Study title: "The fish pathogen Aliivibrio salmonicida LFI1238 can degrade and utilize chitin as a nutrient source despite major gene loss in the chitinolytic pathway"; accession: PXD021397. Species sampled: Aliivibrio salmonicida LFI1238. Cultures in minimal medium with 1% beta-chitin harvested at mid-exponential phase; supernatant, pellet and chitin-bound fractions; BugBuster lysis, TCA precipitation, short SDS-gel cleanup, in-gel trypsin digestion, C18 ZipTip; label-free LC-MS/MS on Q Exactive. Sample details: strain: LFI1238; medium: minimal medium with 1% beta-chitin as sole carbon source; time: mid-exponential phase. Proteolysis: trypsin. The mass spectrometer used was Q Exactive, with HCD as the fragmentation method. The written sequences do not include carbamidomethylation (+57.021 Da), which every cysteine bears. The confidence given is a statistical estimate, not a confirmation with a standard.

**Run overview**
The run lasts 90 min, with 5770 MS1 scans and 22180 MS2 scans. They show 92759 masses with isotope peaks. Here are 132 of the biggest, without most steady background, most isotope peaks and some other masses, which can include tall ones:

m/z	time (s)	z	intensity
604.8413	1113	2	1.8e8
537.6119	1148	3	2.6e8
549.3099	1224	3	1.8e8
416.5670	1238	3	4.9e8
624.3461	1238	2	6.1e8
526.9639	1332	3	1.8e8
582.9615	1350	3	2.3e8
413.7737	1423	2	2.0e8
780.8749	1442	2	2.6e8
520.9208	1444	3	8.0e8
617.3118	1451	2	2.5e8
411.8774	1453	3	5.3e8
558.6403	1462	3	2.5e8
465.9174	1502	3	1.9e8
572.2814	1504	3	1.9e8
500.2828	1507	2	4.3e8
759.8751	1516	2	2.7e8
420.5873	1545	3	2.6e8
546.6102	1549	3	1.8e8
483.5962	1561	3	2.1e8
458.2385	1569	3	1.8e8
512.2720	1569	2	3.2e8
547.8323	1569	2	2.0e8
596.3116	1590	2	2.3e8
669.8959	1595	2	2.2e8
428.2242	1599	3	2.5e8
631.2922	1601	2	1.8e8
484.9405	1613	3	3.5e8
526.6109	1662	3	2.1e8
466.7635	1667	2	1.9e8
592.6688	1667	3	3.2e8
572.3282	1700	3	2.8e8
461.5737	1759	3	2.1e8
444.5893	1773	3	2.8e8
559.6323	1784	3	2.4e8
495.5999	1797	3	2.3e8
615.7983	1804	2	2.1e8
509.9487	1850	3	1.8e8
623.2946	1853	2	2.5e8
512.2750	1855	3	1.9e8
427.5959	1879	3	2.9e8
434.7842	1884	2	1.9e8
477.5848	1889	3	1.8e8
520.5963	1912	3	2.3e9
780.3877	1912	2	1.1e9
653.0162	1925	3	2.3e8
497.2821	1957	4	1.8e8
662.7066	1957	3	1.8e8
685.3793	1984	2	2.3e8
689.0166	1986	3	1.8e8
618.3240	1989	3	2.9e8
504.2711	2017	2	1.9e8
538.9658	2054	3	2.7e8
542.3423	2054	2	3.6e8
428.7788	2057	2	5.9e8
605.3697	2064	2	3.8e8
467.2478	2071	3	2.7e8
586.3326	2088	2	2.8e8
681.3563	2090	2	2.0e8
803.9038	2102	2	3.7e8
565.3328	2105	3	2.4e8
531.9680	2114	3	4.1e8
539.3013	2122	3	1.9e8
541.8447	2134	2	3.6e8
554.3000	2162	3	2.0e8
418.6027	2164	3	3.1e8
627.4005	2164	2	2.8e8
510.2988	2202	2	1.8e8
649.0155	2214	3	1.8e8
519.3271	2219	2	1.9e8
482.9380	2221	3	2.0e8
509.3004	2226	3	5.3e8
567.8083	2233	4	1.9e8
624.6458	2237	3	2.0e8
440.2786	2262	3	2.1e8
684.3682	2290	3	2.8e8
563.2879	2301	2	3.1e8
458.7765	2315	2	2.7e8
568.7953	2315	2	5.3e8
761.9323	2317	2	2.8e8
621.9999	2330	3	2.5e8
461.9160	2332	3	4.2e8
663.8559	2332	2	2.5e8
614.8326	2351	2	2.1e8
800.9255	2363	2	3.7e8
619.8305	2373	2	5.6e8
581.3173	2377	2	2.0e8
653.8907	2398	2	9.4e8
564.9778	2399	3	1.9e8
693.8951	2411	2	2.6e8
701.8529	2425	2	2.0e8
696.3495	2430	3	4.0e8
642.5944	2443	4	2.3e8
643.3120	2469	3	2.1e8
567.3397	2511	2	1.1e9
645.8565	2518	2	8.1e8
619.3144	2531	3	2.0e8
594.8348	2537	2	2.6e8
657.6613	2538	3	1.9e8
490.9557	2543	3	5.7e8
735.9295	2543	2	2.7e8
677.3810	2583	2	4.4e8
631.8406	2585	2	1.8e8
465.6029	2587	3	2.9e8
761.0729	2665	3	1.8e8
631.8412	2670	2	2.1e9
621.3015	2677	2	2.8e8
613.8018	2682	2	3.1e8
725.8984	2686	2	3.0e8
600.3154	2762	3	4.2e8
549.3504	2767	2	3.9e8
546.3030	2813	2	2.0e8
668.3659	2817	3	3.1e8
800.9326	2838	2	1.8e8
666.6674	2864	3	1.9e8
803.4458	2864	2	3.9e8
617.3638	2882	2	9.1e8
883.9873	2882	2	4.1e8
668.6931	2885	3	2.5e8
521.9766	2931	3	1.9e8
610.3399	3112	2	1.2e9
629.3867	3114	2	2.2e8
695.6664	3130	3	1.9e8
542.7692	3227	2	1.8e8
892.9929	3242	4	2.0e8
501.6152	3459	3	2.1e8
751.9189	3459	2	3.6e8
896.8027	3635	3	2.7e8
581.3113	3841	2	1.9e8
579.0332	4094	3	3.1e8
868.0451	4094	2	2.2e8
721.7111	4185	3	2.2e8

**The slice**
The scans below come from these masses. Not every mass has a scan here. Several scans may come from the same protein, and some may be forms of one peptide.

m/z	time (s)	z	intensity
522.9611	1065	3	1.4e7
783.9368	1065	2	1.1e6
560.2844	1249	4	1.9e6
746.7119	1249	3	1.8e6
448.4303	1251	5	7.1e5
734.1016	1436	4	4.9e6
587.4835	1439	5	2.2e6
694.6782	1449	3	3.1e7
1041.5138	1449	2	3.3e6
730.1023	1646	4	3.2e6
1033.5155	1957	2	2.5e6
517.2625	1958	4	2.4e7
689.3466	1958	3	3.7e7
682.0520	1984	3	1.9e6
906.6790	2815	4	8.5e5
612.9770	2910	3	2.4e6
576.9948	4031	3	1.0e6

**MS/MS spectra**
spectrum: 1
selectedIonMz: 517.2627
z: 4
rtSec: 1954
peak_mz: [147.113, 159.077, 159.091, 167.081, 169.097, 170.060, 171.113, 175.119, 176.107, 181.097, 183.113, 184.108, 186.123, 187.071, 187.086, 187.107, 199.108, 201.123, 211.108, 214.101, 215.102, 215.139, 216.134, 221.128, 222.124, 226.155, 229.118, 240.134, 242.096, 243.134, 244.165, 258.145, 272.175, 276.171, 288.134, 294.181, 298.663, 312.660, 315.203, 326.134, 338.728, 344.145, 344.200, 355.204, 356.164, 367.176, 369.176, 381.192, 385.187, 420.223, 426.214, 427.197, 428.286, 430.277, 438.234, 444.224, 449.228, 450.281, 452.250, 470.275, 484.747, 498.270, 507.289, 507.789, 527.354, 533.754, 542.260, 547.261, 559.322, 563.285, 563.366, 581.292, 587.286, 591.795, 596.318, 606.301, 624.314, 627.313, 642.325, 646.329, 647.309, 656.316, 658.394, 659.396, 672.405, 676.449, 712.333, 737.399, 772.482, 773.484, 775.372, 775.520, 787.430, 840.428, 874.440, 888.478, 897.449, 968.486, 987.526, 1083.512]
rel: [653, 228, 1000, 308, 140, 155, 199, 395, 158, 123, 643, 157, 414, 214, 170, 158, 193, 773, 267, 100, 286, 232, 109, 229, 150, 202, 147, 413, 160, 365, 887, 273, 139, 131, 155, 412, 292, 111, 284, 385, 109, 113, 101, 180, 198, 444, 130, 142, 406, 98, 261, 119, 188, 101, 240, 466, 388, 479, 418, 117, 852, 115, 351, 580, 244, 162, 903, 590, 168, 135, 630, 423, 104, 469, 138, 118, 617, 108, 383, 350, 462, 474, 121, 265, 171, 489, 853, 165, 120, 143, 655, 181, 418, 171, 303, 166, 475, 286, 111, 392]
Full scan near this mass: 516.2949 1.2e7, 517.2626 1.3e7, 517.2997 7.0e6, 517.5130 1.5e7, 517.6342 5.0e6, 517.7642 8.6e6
Proposed sequence: EKPTWIEVDAGKMEGTFK [99%]
From: Small ribosomal subunit protein uS4 (rpsD, B6EPU8)
Marked peaks: 159.091: Imm-W | 542.260: y10(2+) | 712.333: y6 | 484.747: y9(2+) | 147.113: y1 | 624.314: b5-H2O | 897.449: y8 | 656.316: y12(2+) | 591.795: y11(2+) | 647.309: y12-H2O(2+) | 367.176: int(PTW-H2O) | 581.292: y5 | 452.250: y4 | 240.134: b2-H2O | 294.181: y2 | 385.187: int(PTW) | 1083.512: y10 | 449.228: y8(2+) | 326.134: int(EVD-H2O) | 642.325: b5 | 646.329: y17(3+) | 968.486: y9 | 258.145: b2 | 438.234: b4-H2O | 840.428: y7 | 737.399: b6-H2O | 169.097: b3-H2O(2+) | 563.285: y5-H2O | 276.171: y2-H2O | 498.270: int(PTWI) | 344.145: int(EVD) | 312.660: b5-H2O(2+) | 627.313: int(PTWIE)

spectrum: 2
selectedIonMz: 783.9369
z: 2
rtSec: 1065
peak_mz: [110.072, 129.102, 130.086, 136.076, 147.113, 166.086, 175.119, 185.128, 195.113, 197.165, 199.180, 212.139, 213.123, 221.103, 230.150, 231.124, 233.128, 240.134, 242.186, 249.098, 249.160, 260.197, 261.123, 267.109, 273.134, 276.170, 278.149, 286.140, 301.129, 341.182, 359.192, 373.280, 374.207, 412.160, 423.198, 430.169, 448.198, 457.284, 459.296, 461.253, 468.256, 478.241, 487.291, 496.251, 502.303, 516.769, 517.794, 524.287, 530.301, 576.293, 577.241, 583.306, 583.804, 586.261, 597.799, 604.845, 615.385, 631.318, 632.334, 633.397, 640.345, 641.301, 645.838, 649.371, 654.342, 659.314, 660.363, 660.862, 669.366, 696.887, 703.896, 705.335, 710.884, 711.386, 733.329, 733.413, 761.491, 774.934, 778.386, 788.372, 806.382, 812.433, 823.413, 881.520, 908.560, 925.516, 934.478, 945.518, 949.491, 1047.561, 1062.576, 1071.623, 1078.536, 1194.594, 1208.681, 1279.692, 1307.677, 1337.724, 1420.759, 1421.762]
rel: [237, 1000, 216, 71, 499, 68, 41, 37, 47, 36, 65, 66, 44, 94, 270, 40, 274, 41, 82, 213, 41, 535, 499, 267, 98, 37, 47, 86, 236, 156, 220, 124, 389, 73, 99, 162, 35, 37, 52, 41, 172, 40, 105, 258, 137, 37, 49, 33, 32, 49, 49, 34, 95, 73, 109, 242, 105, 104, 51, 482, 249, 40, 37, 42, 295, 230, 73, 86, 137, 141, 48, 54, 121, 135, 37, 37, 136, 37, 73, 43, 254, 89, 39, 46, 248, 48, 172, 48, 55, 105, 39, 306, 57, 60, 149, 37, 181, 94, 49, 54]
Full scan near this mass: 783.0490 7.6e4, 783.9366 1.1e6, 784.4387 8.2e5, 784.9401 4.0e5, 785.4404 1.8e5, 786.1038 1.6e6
Proposed sequence: TKEHYFKPYIIK [99%]
From: 2',3'-cyclic-nucleotide 2'-phosphodiesterase/3'-nucleotidase (cpdB, B6ELP1)
Marked peaks: 129.102: y1-H2O | 260.197: y2 | 147.113: y1 | 261.123: int(PY) | 633.397: y5 | 374.207: int(PYI) | 1071.623: y8 | 654.342: b10(2+) | 233.128: int(PY-CO) | 230.150: b2 | 267.109: int(EH) | 496.251: b4 | 806.382: b6 | 908.560: y7 | 604.845: y9(2+) | 110.072: Imm-H | 301.129: int(HY) | 659.314: b5 | 359.192: b3 | 130.086: y1-NH3 | 249.098: int(EH-H2O) | 1307.677: b10 | 934.478: b7 | 468.256: a4 | 430.169: int(EHY) | 341.182: b3-H2O | 1208.681: y9 | 669.366: y10(2+) | 502.303: int(KPYI) | 761.491: y6 | 711.386: b11(2+) iso1 | 373.280: y3 | 710.884: b11(2+) | 597.799: b9(2+) | 487.291: int(PYII) | 631.318: a5 | 273.134: int(HY-CO) | 1337.724: y10 | 660.862: y10-H2O(2+) iso1 | 242.186: y2-H2O | 660.363: y10-H2O(2+) | 412.160: int(EHY-H2O) | 778.386: a6 | 136.076: Imm-Y | 212.139: b2-H2O | 1194.594: b9 | 1421.762: b11 iso1 | 577.241: int(EHYF) | 1420.759: b11 | 576.293: int(HYFK) | 213.123: b2-NH3 | 788.372: b6-H2O | 478.241: b4-H2O | 641.301: b5-H2O | 774.934: p-H2O(2+) | 276.170: int(FK) | 733.413: y11(2+) | 448.198: int(HYF)

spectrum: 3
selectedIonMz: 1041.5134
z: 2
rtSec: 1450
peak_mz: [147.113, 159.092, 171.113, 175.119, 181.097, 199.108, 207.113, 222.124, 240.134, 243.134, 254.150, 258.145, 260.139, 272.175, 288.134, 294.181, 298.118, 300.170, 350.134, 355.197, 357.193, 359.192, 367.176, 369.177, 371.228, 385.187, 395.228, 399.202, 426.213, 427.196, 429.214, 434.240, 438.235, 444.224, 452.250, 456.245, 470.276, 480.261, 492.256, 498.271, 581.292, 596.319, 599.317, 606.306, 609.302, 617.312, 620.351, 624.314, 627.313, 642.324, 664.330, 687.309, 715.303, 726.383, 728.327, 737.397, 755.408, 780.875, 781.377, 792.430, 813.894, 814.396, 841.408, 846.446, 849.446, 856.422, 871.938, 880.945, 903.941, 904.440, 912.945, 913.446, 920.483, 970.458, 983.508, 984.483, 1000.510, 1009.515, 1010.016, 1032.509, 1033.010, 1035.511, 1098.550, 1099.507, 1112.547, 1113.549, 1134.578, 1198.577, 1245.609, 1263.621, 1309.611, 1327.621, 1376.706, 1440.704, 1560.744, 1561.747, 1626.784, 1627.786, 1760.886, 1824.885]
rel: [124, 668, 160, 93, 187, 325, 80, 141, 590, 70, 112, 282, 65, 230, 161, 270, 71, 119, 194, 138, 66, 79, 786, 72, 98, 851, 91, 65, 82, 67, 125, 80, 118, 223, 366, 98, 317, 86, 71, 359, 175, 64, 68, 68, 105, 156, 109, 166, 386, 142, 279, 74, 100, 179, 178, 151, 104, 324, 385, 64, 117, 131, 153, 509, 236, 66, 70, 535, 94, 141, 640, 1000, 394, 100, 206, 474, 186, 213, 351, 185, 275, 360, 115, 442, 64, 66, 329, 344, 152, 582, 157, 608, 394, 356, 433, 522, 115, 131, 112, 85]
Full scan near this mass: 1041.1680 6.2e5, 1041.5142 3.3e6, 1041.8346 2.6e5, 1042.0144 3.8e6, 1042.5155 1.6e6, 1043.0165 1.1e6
Compared with scan 1, the neutral mass is about 15.99 Da heavier. Recurring here: that scan's b2, b5, y1, y2, y4 and y5. Moved by the same mass: that scan's y6 to 728.327, y7 to 856.422, y8 to 913.446, y9 to 984.483, y10 to 1099.507.
Proposed sequence: EKPTWIEVDAGKM(ox)EGTFK [99%]
From: Small ribosomal subunit protein uS4 (rpsD, B6EPU8)
Marked peaks: 913.446: y8 | 385.187: int(PTW) | 367.176: int(PTW-H2O) | 159.092: Imm-W | 912.945: y16(2+) | 1327.621: y12 | 240.134: b2-H2O | 1263.621: y12-CH4SO | 880.945: y16-CH4SO(2+) | 984.483: y9 | 1099.507: y10 | 920.483: y9-CH4SO | 1376.706: y13-CH4SO | 627.313: int(PTWIE) | 452.250: y4 | 1035.511: y10-CH4SO | 498.271: int(PTWI) | 1440.704: y13 | 1010.016: p-CH4SO(2+) iso1 | 1198.577: y11 | 1134.578: y11-CH4SO | 199.108: int(PT) | 258.145: b2 | 664.330: y6-CH4SO | 1033.010: p-NH3(2+) | 294.181: y2 | 849.446: y8-CH4SO | 272.175: int(WI-CO) | 1009.515: p-CH4SO(2+) | 181.097: int(PT-H2O) | 1032.509: p-H2O(2+) | 726.383: int(PTWIEV) | 728.327: y6 | 581.292: y5 | 624.314: b5-H2O | 288.134: int(TW) | 171.113: int(PT-CO) | 1309.611: y12-H2O | 737.397: b6-H2O | 642.324: b5 | 904.440: y16-H2O(2+) iso1 | 355.197: b3 | 1627.786: y14 iso1 | 814.396: y14(2+) iso1 | 429.214: int(WIE) | 147.113: y1 | 300.170: int(WI) | 438.235: b4-H2O | 813.894: y14(2+) | 1098.550: b9 | 1626.784: y14 | 1760.886: y16-CH4SO | 755.408: b6 | 456.245: b4 | 903.941: y16-H2O(2+) | 395.228: y3 | 1824.885: y16 | 434.240: y4-H2O | 243.134: int(IE) | 856.422: y7 | 260.139: int(TW-CO) | 792.430: y7-CH4SO

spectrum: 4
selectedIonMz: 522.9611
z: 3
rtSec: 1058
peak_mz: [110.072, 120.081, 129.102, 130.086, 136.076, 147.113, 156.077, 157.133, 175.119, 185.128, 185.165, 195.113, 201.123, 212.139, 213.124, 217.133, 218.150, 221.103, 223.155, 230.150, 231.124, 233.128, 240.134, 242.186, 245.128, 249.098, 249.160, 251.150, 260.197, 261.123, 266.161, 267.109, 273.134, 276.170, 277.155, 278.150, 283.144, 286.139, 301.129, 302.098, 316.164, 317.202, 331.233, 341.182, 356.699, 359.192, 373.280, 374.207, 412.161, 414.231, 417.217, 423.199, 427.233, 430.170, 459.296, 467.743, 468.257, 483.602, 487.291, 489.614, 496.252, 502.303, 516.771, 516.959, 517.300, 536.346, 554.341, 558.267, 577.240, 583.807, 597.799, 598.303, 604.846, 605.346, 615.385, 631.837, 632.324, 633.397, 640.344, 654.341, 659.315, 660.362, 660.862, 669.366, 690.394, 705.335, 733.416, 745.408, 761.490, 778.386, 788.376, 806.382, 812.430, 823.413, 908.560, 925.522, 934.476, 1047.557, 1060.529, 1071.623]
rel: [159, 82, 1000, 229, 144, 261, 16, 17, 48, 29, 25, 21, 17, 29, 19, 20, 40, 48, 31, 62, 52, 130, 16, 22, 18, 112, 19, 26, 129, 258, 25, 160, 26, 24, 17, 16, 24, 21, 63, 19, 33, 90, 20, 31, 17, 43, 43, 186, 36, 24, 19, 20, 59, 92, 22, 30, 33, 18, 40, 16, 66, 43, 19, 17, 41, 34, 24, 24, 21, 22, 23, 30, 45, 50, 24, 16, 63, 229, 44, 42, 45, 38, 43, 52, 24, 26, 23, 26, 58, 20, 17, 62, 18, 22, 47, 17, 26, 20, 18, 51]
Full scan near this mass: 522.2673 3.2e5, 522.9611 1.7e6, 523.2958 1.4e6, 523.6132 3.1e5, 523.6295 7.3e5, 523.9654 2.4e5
Same neutral mass as scan 2, in a different charge state and at about the same time. Shared peaks include scan 2's y3, y5, y6, y7, y8, y9(2+), y10(2+) and y11(2+).
Proposed sequence: TKEHYFKPYIIK [99%]
From: 2',3'-cyclic-nucleotide 2'-phosphodiesterase/3'-nucleotidase (cpdB, B6ELP1)
Marked peaks: 129.102: y1-H2O | 147.113: y1 | 633.397: y5 | 130.086: y1-NH3 | 374.207: int(PYI) | 110.072: Imm-H | 136.076: Imm-Y | 260.197: y2 | 430.170: int(EHY) | 317.202: y5(2+) | 120.081: Imm-F | 496.252: b4 | 230.150: b2 | 806.382: b6 | 761.490: y6 | 669.366: y10(2+) | 1071.623: y8 | 605.346: y9(2+) iso1 | 908.560: y7 | 604.846: y9(2+) | 659.315: b5 | 373.280: y3 | 502.303: int(KPYI) | 660.862: y10-H2O(2+) iso1 | 359.192: b3 | 654.341: b10(2+) | 487.291: int(PYII) | 660.362: y10-H2O(2+) | 412.161: int(EHY-H2O) | 536.346: y4 | 468.257: a4 | 341.182: b3-H2O | 467.743: b7(2+) | 598.303: b9(2+) iso1 | 212.139: b2-H2O | 934.476: b7 | 558.267: int(KEHY) | 733.416: y11(2+) | 597.799: b9(2+) | 242.186: y2-H2O | 577.240: int(EHYF) | 778.386: a6 | 213.124: b2-NH3 | 516.959: p-H2O(3+) | 788.376: b6-H2O

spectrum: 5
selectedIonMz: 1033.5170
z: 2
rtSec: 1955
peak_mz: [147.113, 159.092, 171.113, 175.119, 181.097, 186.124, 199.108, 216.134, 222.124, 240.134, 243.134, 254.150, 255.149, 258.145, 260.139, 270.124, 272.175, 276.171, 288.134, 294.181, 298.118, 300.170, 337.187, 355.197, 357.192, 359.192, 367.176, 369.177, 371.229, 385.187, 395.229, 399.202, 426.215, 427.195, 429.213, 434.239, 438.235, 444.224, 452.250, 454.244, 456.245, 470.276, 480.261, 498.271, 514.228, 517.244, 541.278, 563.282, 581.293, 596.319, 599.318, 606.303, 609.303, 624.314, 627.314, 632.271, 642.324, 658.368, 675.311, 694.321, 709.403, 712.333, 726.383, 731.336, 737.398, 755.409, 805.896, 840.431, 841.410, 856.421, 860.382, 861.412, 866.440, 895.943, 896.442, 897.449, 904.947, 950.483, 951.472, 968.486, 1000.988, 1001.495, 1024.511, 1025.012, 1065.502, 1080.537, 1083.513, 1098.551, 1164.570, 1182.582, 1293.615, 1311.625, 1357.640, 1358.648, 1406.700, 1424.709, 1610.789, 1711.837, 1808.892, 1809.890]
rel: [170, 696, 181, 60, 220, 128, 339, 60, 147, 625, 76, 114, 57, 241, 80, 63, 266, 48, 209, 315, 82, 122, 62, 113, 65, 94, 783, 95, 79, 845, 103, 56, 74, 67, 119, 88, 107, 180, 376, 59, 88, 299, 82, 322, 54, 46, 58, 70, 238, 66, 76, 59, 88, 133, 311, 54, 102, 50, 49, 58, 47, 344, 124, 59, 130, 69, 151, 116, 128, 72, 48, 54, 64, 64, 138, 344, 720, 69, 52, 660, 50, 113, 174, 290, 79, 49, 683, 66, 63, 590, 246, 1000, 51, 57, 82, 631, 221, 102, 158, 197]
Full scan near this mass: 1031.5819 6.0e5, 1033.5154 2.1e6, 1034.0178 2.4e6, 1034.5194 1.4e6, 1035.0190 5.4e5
The same neutral mass as scan 1, at another charge and at about the same time. The peaks in common include that scan's y2, y4, y5, y6, y7, y8, y9 and y10.
Proposed sequence: EKPTWIEVDAGKMEGTFK [99%]
From: Small ribosomal subunit protein uS4 (rpsD, B6EPU8)
Marked peaks: 1311.625: y12 | 385.187: int(PTW) | 367.176: int(PTW-H2O) | 904.947: y16(2+) | 159.092: Imm-W | 1083.513: y10 | 968.486: y9 | 1424.709: y13 | 240.134: b2-H2O | 1182.582: y11 | 452.250: y4 | 712.333: y6 | 897.449: y8 | 199.108: int(PT) | 498.271: int(PTWI) | 294.181: y2 | 627.314: int(PTWIE) | 1025.012: p-NH3(2+) | 272.175: int(WI-CO) | 1293.615: y12-H2O | 258.145: b2 | 581.293: y5 | 1610.789: y14 | 181.097: int(PT-H2O) | 288.134: int(TW) | 1809.890: y16 iso1 | 171.113: int(PT-CO) | 1024.511: p-H2O(2+) | 147.113: y1 | 1808.892: y16 | 805.896: y14(2+) | 896.442: y16-NH3(2+) | 624.314: b5-H2O | 737.398: b6-H2O | 186.124: int(GK) | 726.383: int(PTWIEV) | 300.170: int(WI) | 429.213: int(WIE) | 840.431: y7 | 355.197: b3 | 438.235: b4-H2O | 395.229: y3 | 1711.837: y15 | 642.324: b5 | 434.239: y4-H2O | 456.245: b4 | 1406.700: y13-H2O | 260.139: int(TW-CO) | 1065.502: y10-H2O | 243.134: int(IE) | 856.421: y15(2+) | 563.282: y5-H2O | 755.409: b6 | 950.483: y9-H2O | 1098.551: b9 | 895.943: y16-H2O(2+) | 866.440: b7-H2O | 1164.570: y11-H2O | 270.124: int(TW-H2O) | 337.187: b3-H2O | 694.321: y6-H2O | 1080.537: b9-H2O | 276.171: y2-H2O

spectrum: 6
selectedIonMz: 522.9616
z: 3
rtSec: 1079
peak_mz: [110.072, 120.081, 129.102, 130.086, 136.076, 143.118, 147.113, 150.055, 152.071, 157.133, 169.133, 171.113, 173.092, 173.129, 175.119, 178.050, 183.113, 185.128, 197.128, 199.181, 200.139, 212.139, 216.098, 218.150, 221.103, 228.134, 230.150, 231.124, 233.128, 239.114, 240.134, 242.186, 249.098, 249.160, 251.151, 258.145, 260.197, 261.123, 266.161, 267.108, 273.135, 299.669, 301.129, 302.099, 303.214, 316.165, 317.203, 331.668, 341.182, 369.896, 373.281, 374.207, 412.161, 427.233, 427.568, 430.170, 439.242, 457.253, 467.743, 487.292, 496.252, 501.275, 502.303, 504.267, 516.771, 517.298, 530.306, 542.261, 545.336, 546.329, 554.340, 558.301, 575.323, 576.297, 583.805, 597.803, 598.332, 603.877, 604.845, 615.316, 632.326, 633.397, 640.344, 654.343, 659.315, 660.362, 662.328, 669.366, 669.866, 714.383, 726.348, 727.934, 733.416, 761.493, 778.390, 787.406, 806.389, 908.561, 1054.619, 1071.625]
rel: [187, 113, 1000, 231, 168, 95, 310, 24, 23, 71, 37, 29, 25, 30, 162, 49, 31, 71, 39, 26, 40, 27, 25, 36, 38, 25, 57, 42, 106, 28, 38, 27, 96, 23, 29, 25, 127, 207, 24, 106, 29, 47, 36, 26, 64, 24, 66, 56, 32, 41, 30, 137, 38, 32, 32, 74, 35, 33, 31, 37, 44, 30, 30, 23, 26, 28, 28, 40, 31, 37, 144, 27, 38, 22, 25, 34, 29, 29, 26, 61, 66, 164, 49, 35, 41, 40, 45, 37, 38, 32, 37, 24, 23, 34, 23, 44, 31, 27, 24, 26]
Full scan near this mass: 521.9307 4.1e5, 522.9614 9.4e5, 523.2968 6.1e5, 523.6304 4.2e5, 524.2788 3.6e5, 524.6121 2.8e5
Same precursor as scan 4 and at about the same time. Shared peaks include scan 4's y5, y5(2+), y6, y7, y8, y9(2+), y10(2+) and y11(2+).
Proposed sequence: TKEHYFKPYIIK [99%]
From: 2',3'-cyclic-nucleotide 2'-phosphodiesterase/3'-nucleotidase (cpdB, B6ELP1)
Marked peaks: 129.102: y1-H2O | 147.113: y1 | 130.086: y1-NH3 | 110.072: Imm-H | 136.076: Imm-Y | 633.397: y5 | 374.207: int(PYI) | 260.197: y2 | 120.081: Imm-F | 430.170: int(EHY) | 317.203: y5(2+) | 230.150: b2 | 496.252: b4 | 659.315: b5 | 660.362: y10-H2O(2+) | 669.866: y10(2+) iso1 | 412.161: int(EHY-H2O) | 669.366: y10(2+) | 487.292: int(PYII) | 654.343: b10(2+) | 597.803: b9(2+) | 761.493: y6 | 341.182: b3-H2O | 467.743: b7(2+) | 806.389: b6 | 373.281: y3 | 502.303: int(KPYI) | 908.561: y7 | 212.139: b2-H2O | 242.186: y2-H2O | 604.845: y9(2+) | 1071.625: y8 | 778.390: a6 | 733.416: y11(2+) | 576.297: int(HYFK)

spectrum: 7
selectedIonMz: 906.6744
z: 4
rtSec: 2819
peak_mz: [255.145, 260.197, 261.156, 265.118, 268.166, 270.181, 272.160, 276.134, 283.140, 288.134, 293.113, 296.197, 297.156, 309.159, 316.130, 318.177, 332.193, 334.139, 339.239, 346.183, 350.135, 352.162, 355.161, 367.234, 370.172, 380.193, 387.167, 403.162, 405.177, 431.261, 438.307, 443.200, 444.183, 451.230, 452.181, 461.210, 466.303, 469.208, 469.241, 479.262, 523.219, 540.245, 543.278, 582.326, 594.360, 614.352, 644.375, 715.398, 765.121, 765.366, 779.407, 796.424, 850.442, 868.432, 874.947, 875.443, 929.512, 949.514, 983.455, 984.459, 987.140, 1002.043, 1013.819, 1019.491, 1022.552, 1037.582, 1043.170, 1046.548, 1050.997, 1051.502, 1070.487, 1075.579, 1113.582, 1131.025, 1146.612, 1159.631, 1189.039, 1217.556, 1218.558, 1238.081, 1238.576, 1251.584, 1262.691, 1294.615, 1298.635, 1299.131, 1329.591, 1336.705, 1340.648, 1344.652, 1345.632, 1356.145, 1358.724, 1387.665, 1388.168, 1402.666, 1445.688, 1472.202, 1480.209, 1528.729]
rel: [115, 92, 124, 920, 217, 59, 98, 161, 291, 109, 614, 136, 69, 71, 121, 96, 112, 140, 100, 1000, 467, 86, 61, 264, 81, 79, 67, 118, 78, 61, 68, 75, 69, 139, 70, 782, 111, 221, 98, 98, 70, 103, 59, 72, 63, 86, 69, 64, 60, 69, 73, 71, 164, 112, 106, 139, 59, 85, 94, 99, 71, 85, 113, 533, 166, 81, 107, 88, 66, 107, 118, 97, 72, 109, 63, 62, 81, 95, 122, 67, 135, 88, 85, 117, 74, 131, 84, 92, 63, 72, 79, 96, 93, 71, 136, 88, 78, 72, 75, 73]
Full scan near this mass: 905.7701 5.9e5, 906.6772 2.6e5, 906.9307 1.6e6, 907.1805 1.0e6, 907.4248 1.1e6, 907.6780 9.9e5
Proposed sequence: none found

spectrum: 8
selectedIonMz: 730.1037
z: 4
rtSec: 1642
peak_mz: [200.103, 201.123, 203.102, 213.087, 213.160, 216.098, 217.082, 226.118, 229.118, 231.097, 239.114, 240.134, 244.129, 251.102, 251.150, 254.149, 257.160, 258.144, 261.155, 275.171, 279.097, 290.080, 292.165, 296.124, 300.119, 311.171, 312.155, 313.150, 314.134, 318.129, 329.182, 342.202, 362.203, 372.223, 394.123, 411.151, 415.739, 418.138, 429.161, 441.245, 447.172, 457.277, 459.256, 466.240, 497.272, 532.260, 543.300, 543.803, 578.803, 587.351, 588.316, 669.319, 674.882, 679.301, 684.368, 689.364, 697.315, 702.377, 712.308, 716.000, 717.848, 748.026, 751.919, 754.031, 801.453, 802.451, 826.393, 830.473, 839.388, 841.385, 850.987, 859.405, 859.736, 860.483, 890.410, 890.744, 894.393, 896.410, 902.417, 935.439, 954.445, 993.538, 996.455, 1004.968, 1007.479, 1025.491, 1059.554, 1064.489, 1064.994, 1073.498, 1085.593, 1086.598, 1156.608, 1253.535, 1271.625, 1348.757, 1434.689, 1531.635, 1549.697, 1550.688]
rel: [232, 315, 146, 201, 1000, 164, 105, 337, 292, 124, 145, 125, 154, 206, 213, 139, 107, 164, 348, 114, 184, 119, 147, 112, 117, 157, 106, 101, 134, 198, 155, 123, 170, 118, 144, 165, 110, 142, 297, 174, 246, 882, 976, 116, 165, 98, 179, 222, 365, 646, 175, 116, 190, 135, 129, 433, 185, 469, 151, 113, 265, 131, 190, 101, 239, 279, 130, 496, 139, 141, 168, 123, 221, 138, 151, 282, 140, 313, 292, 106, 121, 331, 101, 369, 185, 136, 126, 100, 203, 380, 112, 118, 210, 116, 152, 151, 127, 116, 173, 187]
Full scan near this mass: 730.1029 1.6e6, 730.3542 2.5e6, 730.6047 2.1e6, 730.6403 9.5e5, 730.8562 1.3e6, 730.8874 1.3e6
Proposed sequence: IVETTDIHTNLMDYDYYKDKPSQK [99%]
From: 2',3'-cyclic-nucleotide 2'-phosphodiesterase/3'-nucleotidase (cpdB, B6ELP1)
Marked peaks: 213.160: b2 | 459.256: y4 | 587.351: y5 | 830.473: y7 | 702.377: y6 | 1073.498: y17(2+) | 1004.968: y16(2+) | 578.803: y9(2+) | 993.538: y8 | 902.417: y22(3+) | 717.848: y11(2+) | 447.172: int(ETTD) | 859.736: y21(3+) iso1 | 1156.608: y9 | 1064.994: y17-NH3(2+) | 318.129: int(TTD) | 441.245: y4-H2O | 362.203: y3 | 497.272: y8(2+) | 258.144: y2-NH3 | 311.171: int(TNL-H2O) | 329.182: int(TNL) | 1271.625: y10 | 394.123: int(DYD) | 684.368: y6-H2O | 1434.689: y11 | 859.405: y21(3+) | 342.202: b3 | 954.445: y15(2+) | 372.223: int(KDK) | 300.119: int(TTD-H2O) | 466.240: int(IHTN) | 275.171: y2 | 716.000: y17(3+) | 415.739: y7(2+) | 257.160: y2-H2O | 935.439: y23(3+) | 313.150: int(PSQ) | 996.455: y16-NH3(2+) | 1064.489: y17-H2O(2+)

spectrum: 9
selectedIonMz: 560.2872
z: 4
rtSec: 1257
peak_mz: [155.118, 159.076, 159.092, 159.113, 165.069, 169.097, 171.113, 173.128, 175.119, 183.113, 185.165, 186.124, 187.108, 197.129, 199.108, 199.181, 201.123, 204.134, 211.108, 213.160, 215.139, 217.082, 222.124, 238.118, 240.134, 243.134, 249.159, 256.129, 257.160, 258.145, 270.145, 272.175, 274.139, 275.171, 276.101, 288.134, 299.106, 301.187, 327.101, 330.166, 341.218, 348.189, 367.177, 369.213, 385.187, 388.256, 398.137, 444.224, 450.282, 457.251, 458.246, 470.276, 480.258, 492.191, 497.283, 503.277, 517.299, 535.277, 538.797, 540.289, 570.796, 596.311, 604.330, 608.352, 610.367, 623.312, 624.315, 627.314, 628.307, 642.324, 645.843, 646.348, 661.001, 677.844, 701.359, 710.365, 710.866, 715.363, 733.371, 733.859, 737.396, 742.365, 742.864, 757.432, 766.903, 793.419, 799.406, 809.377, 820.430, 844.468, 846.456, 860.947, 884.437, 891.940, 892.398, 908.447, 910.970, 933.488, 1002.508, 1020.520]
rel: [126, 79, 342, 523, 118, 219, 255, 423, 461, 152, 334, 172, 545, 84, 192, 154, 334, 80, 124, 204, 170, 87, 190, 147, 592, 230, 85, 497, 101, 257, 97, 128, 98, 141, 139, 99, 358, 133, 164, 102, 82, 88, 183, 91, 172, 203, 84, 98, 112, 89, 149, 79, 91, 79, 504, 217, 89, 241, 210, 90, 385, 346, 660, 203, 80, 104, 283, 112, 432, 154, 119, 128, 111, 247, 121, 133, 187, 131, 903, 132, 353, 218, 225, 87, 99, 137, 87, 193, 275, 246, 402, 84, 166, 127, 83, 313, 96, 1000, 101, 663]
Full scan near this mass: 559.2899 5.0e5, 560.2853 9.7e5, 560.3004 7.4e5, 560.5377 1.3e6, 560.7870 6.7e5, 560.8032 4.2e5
Relative to scan 3, this peptide measures about 156.11 Da heavier. Recurring here: scan 3's b2 and b5. Shifted by that mass, divided by the ion's charge: that scan's y2 to 450.282 (y3 here), y4 to 608.352 (y5 here), y5 to 737.396 (y6 here), y14(2+) to 891.940 (y15(2+) here).
Proposed sequence: EKPTWIEVDAGKM(ox)EGTFKR [99%]
From: Small ribosomal subunit protein uS4 (rpsD, B6EPU8)
Marked peaks: 240.134: b2-H2O | 175.119: y1 | 628.307: y11(2+) | 570.796: y10(2+) | 737.396: y6 | 596.311: y11-CH4SO(2+) | 159.092: Imm-W | 624.315: b5-H2O | 820.430: y7-CH4SO | 258.145: b2 | 535.277: y9(2+) | 742.864: b13-NH3(2+) | 169.097: b3-H2O(2+) | 742.365: y13(2+) | 503.277: y9-CH4SO(2+) | 538.797: y10-CH4SO(2+) | 608.352: y5 | 710.866: y13-CH4SO(2+) iso1 | 367.177: int(PTW-H2O) | 385.187: int(PTW) | 642.324: b5 | 710.365: y13-CH4SO(2+) | 733.859: y13-NH3(2+) | 891.940: y15(2+) | 627.314: int(PTWIE) | 450.282: y3 | 661.001: y17(3+) | 257.160: int(AGK)
Further peaks fit a co-eluting peptide: VSSLESELQK/2 at m/z 560.30, with 187.108: b2 | 274.139: b3 | 275.171: y2 | 388.256: y3 | 517.299: y4 | 604.330: y5 | 733.371: y6 | 846.456: y7 | 933.488: y8 | 1020.520: y9

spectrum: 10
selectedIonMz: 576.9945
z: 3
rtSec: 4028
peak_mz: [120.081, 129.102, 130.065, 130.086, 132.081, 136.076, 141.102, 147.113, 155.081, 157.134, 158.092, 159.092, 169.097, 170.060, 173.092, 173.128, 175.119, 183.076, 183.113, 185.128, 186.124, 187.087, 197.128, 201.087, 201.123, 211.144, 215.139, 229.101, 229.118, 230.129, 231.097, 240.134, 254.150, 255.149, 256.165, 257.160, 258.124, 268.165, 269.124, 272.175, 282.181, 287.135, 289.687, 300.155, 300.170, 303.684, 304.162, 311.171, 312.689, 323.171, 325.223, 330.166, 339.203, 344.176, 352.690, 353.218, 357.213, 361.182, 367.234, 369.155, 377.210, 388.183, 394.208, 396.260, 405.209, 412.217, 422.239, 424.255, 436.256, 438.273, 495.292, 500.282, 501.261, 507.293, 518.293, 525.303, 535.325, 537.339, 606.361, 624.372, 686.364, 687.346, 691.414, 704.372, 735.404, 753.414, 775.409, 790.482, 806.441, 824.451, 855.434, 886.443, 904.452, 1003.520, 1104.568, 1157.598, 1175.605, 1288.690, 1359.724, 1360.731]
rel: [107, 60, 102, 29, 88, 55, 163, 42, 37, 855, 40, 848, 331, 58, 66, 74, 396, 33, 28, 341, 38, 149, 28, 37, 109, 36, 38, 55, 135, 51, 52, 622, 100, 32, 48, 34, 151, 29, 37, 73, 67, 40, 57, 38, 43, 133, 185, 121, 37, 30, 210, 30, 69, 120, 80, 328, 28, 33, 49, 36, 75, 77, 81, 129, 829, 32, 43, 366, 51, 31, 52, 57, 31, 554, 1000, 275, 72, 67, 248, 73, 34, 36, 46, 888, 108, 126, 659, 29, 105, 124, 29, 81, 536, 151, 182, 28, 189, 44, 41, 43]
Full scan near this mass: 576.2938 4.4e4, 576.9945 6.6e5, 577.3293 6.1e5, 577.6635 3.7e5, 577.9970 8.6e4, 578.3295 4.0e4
Proposed sequence: not identified

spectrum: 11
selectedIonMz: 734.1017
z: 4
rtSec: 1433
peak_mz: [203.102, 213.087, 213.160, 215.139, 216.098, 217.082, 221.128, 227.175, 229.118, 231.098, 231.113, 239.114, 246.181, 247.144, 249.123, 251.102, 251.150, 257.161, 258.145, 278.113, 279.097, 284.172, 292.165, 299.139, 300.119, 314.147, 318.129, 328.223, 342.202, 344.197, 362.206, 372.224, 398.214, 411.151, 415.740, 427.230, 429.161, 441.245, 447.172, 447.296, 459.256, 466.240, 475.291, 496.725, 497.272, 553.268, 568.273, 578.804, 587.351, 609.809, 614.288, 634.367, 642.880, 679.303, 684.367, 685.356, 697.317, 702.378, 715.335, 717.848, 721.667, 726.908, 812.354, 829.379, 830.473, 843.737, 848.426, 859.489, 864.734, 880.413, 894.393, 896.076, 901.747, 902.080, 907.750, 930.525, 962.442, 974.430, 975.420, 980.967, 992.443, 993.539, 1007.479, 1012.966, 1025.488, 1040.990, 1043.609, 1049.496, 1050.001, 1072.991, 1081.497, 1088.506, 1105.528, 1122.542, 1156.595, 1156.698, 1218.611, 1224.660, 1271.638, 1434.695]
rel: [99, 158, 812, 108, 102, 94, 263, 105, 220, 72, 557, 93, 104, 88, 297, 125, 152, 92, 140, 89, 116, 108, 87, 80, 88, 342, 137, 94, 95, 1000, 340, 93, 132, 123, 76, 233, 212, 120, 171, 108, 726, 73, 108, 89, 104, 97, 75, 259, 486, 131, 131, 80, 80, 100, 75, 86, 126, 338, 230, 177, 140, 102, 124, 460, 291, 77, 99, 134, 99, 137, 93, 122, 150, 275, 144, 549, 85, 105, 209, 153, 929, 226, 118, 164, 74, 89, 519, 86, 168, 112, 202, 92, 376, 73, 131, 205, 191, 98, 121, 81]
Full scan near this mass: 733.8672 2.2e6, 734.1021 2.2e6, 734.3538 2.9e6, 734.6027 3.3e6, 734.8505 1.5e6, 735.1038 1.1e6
Against scan 8, this peptide measures about 15.99 Da heavier. Shared peaks include scan 8's y7(2+), y8, y8(2+), y9, y9(2+), y10, y11 and y11(2+). Moved by the same mass, divided by the ion's charge: that scan's y15(2+) to 962.442, y16(2+) to 1012.966, y17(2+) to 1081.497, y21(3+) to 864.734, y22(3+) to 907.750.
Proposed sequence: IVETTDIHTNLM(ox)DYDYYKDKPSQK [99%]
From: 2',3'-cyclic-nucleotide 2'-phosphodiesterase/3'-nucleotidase (cpdB, B6ELP1)
Marked peaks: 344.197: y3-H2O | 213.160: b2 | 459.256: y4 | 587.351: y5 | 362.206: y3 | 702.378: y6 | 830.473: y7 | 221.128: y4-H2O(2+) | 578.804: y9(2+) | 993.539: y8 | 1081.497: y17(2+) | 717.848: y11(2+) | 447.172: int(ETTD) | 1050.001: y17-CH4SO(2+) iso1 | 1012.966: y16(2+) | 980.967: y16-CH4SO(2+) | 907.750: y22(3+) | 258.145: y2-NH3 | 318.129: int(TTD) | 1156.595: y9 | 1271.638: y10 | 441.245: y4-H2O | 1072.991: y17-NH3(2+) | 497.272: y8(2+) | 864.734: y21(3+) | 342.202: b3 | 372.224: int(KDK) | 257.161: y2-H2O | 300.119: int(TTD-H2O) | 685.356: y6-NH3 | 1049.496: y17-CH4SO(2+) | 962.442: y15(2+) | 1434.695: y11 | 415.740: y7(2+) | 684.367: y6-H2O | 466.240: int(IHTN)

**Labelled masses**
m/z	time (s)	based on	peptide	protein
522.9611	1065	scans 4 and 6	TKEHYFKPYIIK	cpdB
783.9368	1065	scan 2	TKEHYFKPYIIK	cpdB
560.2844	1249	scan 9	EKPTWIEVDAGKM(ox)EGTFKR	rpsD
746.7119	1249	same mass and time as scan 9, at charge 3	EKPTWIEVDAGKM(ox)EGTFKR	rpsD
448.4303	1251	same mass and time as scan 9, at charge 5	EKPTWIEVDAGKM(ox)EGTFKR	rpsD
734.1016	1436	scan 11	IVETTDIHTNLM(ox)DYDYYKDKPSQK	cpdB
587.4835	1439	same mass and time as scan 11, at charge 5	IVETTDIHTNLM(ox)DYDYYKDKPSQK	cpdB
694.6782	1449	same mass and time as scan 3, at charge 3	EKPTWIEVDAGKM(ox)EGTFK	rpsD
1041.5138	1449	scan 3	EKPTWIEVDAGKM(ox)EGTFK	rpsD
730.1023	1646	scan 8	IVETTDIHTNLMDYDYYKDKPSQK	cpdB
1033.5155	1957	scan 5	EKPTWIEVDAGKMEGTFK	rpsD
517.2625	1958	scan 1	EKPTWIEVDAGKMEGTFK	rpsD
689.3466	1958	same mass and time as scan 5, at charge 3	EKPTWIEVDAGKMEGTFK	rpsD
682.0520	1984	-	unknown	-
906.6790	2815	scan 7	unknown	-
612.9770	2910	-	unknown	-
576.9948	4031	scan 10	unknown	-

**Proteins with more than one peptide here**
- Scans 1, 3, 5 and 9: 2 peptides of Small ribosomal subunit protein uS4 (rpsD, B6EPU8). These scans cover residues 166-184 of its 206 residues.
- Scans 2, 4, 6, 8 and 11: 2 peptides of 2',3'-cyclic-nucleotide 2'-phosphodiesterase/3'-nucleotidase (cpdB, B6ELP1). These scans cover residues 39-62 and 160-171 of its 660 residues.